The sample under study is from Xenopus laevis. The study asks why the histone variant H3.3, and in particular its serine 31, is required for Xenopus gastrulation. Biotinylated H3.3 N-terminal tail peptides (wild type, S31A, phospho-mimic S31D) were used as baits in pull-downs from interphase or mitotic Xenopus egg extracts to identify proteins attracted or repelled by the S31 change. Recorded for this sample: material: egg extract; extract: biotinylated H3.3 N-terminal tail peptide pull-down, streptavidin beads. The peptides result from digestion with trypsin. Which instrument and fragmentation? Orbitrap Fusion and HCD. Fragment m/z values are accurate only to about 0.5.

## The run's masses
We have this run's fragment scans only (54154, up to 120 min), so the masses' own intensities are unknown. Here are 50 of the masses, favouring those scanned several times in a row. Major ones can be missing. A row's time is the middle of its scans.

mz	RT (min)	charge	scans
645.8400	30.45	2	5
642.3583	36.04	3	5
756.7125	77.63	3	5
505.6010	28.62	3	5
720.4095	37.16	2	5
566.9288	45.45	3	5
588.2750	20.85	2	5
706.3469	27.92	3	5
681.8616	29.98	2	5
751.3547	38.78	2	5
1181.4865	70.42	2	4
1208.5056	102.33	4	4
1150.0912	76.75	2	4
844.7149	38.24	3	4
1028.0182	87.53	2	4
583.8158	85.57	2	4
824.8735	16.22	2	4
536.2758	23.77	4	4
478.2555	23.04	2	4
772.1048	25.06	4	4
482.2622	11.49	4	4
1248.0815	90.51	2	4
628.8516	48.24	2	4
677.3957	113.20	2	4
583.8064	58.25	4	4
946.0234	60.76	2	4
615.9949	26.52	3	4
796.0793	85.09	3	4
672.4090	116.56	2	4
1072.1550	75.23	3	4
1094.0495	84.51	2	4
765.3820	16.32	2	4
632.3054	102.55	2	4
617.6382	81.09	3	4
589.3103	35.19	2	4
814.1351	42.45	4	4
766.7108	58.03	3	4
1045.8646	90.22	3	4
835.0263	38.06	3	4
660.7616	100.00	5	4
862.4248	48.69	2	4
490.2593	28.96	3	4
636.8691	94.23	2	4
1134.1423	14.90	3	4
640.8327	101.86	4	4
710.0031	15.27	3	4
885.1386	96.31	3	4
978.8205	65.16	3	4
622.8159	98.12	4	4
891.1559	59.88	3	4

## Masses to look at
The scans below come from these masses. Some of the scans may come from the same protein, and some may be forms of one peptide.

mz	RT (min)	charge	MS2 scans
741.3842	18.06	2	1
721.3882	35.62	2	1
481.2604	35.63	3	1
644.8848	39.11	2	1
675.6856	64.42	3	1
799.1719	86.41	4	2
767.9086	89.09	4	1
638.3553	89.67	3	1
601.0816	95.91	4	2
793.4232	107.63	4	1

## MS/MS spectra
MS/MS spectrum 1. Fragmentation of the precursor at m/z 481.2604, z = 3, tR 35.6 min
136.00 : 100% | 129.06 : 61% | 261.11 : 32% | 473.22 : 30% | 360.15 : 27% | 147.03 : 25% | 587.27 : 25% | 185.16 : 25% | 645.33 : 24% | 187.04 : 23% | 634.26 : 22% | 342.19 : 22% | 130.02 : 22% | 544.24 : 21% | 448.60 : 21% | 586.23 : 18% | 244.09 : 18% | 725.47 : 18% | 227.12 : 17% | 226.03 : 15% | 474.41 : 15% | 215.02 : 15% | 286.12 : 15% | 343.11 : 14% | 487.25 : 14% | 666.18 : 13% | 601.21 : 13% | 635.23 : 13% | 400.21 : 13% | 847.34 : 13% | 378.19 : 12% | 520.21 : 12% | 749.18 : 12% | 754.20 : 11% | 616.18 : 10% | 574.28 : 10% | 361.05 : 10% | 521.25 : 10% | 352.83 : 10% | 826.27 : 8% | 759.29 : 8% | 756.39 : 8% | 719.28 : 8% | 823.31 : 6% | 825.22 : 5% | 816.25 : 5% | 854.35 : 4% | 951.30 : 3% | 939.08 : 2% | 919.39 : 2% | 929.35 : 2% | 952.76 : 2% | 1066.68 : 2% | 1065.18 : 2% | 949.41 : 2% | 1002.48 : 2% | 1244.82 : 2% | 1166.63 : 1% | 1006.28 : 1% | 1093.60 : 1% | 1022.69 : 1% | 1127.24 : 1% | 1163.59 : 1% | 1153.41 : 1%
Match: KQETFYTAIVNK [firm, 99%]
Source protein: Proliferation-associated SNF2-like protein (XELAEV_18034801mg, A0A974HBG5)
Peak assignments:
y1-H2O or b2++ 129.06
imm. Y 136.00
y1 147.03
y2-NH3 or b4++ 244.09
y2 261.11
y3-H2O 342.19
y3 360.15
y4 473.22
b4 487.25
y9-NH3++ or y9-H2O++ 520.21
y5 544.24
b5-H2O 616.18
b5 634.26
y6 645.33
b8-H2O 951.30

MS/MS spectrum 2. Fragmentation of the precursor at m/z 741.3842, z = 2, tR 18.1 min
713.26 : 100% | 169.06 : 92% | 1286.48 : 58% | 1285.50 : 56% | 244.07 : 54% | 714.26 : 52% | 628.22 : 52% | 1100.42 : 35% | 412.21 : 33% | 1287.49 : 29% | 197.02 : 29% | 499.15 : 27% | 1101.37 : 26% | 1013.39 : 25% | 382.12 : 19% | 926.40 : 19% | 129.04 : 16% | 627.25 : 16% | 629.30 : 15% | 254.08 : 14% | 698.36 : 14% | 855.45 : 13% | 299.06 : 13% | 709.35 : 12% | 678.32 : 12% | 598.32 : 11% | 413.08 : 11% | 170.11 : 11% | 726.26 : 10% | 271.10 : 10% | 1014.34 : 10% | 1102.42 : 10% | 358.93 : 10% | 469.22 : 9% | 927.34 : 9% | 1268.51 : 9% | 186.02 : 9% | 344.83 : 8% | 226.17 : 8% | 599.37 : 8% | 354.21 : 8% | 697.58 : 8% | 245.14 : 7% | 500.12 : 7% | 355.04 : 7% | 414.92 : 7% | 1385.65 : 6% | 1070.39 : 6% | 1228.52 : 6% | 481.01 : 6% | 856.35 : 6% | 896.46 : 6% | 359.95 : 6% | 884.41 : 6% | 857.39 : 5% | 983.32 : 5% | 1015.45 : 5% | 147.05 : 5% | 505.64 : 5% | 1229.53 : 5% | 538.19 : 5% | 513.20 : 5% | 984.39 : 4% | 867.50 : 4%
Match: PVGQSSAEQVSPAPK [firm, 99%]
Source protein: Proliferation-associated SNF2-like protein (XELAEV_18034801mg, A0A974HBG5)
Peak assignments:
y1-H2O 129.04
y1 147.05
a2 169.06
b2 197.02
a3 or y2-H2O 226.17
y2 244.07
b3 254.08
a4 354.21
b4 382.12
y4 412.21
y4 iso1 413.08
b5 469.22
y5 499.15
y5 iso1 500.12
b6-H2O 538.19
y6 598.32
b7 627.25
y7-NH3 709.35
y7 726.26
y8 855.45
b9 884.41
y9 926.40
y9 iso1 927.34
b10 983.32
b10 iso1 984.39
y10 1013.39
y10 iso1 1014.34
b11 1070.39
y11 1100.42
y11 iso1 1101.37
y12 1228.52
y12 iso1 1229.53
y13-NH3 1268.51
y13 1285.50

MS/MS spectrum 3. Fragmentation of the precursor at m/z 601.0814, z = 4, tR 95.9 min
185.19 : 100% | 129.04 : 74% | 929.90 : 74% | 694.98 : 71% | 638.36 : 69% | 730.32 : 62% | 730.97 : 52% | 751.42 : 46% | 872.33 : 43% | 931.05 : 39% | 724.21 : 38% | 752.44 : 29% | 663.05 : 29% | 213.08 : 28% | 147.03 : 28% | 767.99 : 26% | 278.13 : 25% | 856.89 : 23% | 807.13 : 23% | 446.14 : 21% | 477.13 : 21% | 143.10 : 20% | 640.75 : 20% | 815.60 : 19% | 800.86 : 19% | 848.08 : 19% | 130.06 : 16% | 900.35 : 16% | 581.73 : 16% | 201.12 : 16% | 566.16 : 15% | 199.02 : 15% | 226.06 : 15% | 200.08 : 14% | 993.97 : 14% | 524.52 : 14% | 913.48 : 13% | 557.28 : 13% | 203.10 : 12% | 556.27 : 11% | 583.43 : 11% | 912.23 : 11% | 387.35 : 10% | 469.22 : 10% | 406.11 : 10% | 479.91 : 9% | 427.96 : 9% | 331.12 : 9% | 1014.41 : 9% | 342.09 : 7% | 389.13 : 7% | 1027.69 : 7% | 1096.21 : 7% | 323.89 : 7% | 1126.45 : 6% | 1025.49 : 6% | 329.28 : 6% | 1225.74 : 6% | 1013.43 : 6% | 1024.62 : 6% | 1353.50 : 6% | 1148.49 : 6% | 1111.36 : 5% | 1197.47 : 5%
Match: VISDKDLELLLDRSDLVAQMK [firm, 99%]
Source protein: a variant or close relative of Proliferation-associated SNF2-like protein (XELAEV_18034801mg, A0A974HBG5)
Peak assignments:
y1-H2O 129.04
y1 147.03
a2 185.19
b2 213.08
y2 278.13
y3-NH3 389.13
y3 406.11
y8++ 446.14
y4 477.13
y9++ 524.52
y10++ 581.73
y11++ 638.36
y17+++ 663.05
y12++ 694.98
y19+++ 730.32
y13++ 751.42
b15-H2O++ 848.08
b15++ 856.89
y15++ 872.33
b8 900.35
b16++ 913.48
y16++ 929.90
y17++ 993.97
b9 1013.43
b10 1126.45

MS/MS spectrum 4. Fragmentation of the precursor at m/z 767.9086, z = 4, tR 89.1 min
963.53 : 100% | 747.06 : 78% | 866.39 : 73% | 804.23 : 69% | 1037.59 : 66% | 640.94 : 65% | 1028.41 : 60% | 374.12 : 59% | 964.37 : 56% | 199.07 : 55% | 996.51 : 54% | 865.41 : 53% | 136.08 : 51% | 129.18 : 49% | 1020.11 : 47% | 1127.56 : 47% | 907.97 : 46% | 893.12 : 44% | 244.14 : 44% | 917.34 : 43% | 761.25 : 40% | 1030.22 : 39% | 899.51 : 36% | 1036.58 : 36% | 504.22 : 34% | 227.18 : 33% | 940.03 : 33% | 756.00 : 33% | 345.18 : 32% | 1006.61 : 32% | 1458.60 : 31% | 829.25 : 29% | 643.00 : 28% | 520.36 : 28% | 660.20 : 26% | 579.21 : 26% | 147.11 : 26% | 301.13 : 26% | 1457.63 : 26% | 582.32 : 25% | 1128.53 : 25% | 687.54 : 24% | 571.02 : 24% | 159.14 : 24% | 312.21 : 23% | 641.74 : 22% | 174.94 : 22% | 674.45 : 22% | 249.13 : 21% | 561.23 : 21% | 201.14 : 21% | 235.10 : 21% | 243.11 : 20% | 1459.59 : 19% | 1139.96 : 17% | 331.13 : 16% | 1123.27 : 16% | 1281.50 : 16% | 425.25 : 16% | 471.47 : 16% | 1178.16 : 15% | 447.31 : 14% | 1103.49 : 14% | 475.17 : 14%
Match: AYLRDFVYVSQDPKDQLLLGPAYATPK [firm, 99%]
Source protein: a variant or close relative of Trifunctional enzyme subunit beta, mitochondrial (XELAEV_18028316mg, A0A974HKZ7)
Peak assignments:
imm. Y 136.08
y1 147.11
b2 235.10
y2 244.14
y3 345.18
y7++ 374.12
b4 504.22
y5-H2O 561.23
y5 579.21
y7 747.06
b19+++ 756.00
y8 804.23
b7 865.41
b15++ 899.51
y24+++ 907.97
y9 917.34
b16++ 963.53
b17++ 1020.11
b8 1028.41
y10 1030.22
b9 1127.56
b9 iso1 1128.53
b12 1457.63

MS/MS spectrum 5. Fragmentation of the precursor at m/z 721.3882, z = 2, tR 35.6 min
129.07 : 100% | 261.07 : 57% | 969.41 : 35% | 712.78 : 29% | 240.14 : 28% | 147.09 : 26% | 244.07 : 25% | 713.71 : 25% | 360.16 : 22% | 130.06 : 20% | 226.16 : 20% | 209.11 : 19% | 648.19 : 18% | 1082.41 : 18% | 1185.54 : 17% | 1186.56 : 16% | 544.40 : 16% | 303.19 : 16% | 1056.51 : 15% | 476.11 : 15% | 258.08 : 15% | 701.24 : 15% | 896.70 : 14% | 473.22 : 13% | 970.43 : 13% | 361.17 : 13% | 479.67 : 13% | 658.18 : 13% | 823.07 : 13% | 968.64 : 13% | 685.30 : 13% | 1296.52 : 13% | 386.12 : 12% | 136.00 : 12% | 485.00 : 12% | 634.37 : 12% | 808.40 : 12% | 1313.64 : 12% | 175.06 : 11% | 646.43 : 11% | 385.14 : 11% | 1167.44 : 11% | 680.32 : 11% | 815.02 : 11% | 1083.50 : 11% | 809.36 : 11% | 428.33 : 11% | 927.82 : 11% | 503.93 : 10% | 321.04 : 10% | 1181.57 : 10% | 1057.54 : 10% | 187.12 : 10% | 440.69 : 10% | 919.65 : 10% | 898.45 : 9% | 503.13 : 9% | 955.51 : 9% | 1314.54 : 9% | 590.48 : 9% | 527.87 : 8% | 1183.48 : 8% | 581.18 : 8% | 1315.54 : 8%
The same neutral mass as scan 1, in a different charge state and at about the same time. Shared peaks include scan 1's b5, y1, y2, y3, y4 and y5.
Match: KQETFYTAIVNK [firm, 99%]
Source protein: Proliferation-associated SNF2-like protein (XELAEV_18034801mg, A0A974HBG5)
Peak assignments:
y1-H2O 129.07
imm. Y 136.00
y1 147.09
b2-NH3 240.14
y2-NH3 244.07
y2 261.07
y3 360.16
b3 386.12
y4 473.22
y5 544.40
b5 634.37
y7 808.40
b7 898.45
y8 955.51
b8 969.41
b8 iso1 970.43
y9 1056.51
y9 iso1 1057.54
b9 1082.41
b9 iso1 1083.50
b10 1181.57
y10 1185.54
y11 1313.64
y11 iso1 1314.54

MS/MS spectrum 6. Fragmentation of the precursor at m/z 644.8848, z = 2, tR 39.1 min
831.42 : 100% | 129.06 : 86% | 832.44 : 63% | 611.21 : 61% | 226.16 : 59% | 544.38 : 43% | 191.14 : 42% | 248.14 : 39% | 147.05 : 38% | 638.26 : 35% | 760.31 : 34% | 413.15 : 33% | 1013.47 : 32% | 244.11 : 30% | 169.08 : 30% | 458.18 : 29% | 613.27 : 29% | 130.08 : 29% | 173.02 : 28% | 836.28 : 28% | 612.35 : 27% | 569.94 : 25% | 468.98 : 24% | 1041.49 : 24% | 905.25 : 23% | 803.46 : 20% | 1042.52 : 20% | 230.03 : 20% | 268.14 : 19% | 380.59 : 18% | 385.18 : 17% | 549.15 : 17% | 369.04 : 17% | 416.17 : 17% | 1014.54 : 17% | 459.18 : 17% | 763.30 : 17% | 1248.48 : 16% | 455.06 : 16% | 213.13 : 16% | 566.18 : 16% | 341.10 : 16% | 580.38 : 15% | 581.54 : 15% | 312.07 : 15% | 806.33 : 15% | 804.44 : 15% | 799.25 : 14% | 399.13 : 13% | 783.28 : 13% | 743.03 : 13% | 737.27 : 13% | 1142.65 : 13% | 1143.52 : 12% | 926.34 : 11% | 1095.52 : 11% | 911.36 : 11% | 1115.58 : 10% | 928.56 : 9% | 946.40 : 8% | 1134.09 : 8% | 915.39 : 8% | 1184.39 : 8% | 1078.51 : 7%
Match: REVIVYAPLTK [fair, 80%]
Source protein: Proliferation-associated SNF2-like protein (XELAEV_18034801mg, A0A974HBG5), if the peptide is right
Peak assignments:
a1 129.06
y1 147.05
y2-H2O 230.03
y2 248.14
b2-H2O 268.14
b3 385.18
b7++ 416.17
y4 458.18
b6 760.31
b7 831.42
b7 iso1 832.44
b8-NH3 911.36
b8 928.56
b9 1041.49
b9 iso1 1042.52
y10-NH3 1115.58
b10 1142.65

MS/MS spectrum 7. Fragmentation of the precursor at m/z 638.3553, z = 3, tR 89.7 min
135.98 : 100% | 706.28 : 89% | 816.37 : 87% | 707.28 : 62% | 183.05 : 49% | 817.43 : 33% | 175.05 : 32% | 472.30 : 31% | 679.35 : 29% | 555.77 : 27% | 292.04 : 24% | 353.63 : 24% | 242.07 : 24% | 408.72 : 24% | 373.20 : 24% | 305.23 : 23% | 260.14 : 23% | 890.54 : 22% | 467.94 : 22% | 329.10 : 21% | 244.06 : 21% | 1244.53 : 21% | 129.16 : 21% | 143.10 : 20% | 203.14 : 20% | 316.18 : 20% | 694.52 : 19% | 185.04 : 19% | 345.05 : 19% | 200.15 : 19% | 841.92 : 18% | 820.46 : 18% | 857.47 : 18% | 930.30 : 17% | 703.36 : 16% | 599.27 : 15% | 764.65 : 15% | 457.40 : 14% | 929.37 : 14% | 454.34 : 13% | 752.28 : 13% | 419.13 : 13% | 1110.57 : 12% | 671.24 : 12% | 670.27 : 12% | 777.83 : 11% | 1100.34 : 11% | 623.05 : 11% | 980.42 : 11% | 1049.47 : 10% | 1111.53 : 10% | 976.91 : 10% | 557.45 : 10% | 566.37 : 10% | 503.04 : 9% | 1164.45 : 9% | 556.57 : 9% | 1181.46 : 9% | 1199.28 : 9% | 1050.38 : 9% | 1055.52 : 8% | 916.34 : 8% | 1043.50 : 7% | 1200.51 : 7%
Match: AQDAGLLSDIIPYKVPGR [firm, 99%]
Source protein: Trifunctional enzyme subunit beta, mitochondrial (XELAEV_18028316mg, A0A974HKZ7)
Peak assignments:
imm. Y 135.98
y1 175.05
b2-NH3 183.05
b2 200.15
y3 329.10
y7++ 408.72
y11++ 623.05
b13-H2O++ or y12-H2O++ 670.27
y12++ or b13++ 679.35
y14++ 764.65
y7 816.37
y7 iso1 817.43
b16++ 841.92
y16++ 857.47
y8 929.37
y11 1244.53

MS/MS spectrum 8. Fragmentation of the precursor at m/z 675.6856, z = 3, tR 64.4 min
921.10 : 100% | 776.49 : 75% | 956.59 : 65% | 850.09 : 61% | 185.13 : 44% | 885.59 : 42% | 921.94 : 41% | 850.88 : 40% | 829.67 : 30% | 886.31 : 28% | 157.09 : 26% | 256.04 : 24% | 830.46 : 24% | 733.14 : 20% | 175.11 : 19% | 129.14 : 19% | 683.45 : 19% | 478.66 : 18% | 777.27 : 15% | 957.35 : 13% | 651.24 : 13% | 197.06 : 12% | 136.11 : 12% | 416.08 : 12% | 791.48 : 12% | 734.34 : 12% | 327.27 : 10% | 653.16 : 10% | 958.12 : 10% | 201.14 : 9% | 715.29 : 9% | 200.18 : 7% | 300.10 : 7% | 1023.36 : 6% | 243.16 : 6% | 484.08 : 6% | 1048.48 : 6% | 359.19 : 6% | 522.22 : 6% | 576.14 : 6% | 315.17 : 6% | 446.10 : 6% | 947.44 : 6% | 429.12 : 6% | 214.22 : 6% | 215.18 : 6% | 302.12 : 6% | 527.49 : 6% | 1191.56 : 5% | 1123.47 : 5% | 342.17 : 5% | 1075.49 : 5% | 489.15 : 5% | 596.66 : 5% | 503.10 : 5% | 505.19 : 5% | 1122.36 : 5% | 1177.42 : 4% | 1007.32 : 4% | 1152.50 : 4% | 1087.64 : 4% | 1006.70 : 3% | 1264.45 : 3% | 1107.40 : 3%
Match: LAAAFSVSRVEQDEYALR [firm, 99%]
Source protein: Trifunctional enzyme subunit beta, mitochondrial (XELAEV_18028316mg, A0A974HKZ7)
Peak assignments:
imm. Y 136.11
a2 or y1-H2O 157.09
y1 175.11
b2 185.13
b3 256.04
b4 327.27
y3-NH3 342.17
y3 359.19
y4-NH3 505.19
y4 522.22
y5 651.24
y11++ 683.45
y12++ 733.14
y13++ 776.49
y14++ 850.09
y15++ 885.59
y16++ 921.10
y17-H2O++ 947.44
y17++ 956.59
y8 1023.36
y9 1122.36

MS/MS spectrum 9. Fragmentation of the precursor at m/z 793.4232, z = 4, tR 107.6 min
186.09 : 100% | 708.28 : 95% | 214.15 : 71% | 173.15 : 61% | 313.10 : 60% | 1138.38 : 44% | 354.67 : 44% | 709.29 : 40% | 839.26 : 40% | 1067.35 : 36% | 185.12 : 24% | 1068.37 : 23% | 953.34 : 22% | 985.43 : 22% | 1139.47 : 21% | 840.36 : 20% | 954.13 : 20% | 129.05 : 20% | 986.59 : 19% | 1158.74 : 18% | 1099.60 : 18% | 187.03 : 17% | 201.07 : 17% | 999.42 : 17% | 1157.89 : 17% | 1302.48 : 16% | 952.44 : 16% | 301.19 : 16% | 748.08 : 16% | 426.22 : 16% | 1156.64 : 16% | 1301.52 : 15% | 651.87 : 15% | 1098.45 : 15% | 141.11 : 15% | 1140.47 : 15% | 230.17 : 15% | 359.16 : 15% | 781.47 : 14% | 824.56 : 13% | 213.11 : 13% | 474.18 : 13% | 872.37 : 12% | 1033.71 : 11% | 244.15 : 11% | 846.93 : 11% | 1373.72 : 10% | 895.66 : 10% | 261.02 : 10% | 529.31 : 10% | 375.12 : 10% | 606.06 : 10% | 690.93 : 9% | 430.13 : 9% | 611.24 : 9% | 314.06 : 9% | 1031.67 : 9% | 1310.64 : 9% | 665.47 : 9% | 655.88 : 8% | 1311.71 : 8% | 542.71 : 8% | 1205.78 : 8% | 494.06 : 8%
Match: NVVIVDGVRTPFLLSGTTYADLMPHDLAR [firm, 99%]
Source protein: Trifunctional enzyme subunit beta, mitochondrial (XELAEV_18028316mg, A0A974HKZ7)
Peak assignments:
a2 186.09
b2 214.15
b3 313.10
y6++ 354.67
y3 359.16
b4 426.22
y4 474.18
y5 611.24
y6 708.28
y6 iso1 709.29
y15++ 824.56
y7 839.26
y7 iso1 840.36
y8 or b9 952.44
y9 1067.35
y9 iso1 1068.37
y10 1138.38
y10 iso1 1139.47
y11 1301.52

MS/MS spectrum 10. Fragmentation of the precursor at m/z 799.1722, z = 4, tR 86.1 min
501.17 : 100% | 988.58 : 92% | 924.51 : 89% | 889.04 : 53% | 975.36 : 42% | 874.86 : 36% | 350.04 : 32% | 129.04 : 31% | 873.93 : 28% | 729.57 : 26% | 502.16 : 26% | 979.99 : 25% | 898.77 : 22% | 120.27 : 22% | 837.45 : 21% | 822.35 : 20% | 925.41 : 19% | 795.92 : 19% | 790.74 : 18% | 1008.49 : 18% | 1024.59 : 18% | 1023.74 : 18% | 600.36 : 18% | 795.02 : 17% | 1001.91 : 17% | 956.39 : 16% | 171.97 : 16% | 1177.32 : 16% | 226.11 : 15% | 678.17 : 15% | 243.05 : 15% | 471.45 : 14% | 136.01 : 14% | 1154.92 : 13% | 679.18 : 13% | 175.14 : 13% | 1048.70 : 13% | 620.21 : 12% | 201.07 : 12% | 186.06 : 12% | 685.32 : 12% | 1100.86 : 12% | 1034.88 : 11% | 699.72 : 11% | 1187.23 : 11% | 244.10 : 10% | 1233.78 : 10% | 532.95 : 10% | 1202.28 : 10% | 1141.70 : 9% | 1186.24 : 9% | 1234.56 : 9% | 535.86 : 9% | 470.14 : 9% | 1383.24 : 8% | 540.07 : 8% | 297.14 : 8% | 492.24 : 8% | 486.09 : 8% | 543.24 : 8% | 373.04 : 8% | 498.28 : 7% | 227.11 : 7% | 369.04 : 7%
Match: unassigned

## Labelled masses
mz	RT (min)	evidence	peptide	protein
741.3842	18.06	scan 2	PVGQSSAEQVSPAPK	Proliferation-associated SNF2-like protein (A0A974HBG5)
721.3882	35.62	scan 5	KQETFYTAIVNK	Proliferation-associated SNF2-like protein (A0A974HBG5)
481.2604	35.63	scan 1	KQETFYTAIVNK	Proliferation-associated SNF2-like protein (A0A974HBG5)
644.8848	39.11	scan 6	REVIVYAPLTK (uncertain)	Proliferation-associated SNF2-like protein (A0A974HBG5), if the peptide is right
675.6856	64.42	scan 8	LAAAFSVSRVEQDEYALR	Trifunctional enzyme subunit beta, mitochondrial (A0A974HKZ7)
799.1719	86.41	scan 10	unlabelled	-
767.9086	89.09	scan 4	AYLRDFVYVSQDPKDQLLLGPAYATPK	a variant or close relative of Trifunctional enzyme subunit beta, mitochondrial (A0A974HKZ7)
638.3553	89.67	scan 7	AQDAGLLSDIIPYKVPGR	Trifunctional enzyme subunit beta, mitochondrial (A0A974HKZ7)
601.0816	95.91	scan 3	VISDKDLELLLDRSDLVAQMK	a variant or close relative of Proliferation-associated SNF2-like protein (A0A974HBG5)
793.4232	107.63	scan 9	NVVIVDGVRTPFLLSGTTYADLMPHDLAR	Trifunctional enzyme subunit beta, mitochondrial (A0A974HKZ7)

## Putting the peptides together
- Scans 1, 2, 3 and 5: 3 peptides of Proliferation-associated SNF2-like protein (XELAEV_18034801mg, A0A974HBG5) or of its close relatives. Scan 6 may belong here too.
- Scans 4, 7, 8 and 9: 4 peptides of Trifunctional enzyme subunit beta, mitochondrial (XELAEV_18028316mg, A0A974HKZ7) or of its close relatives.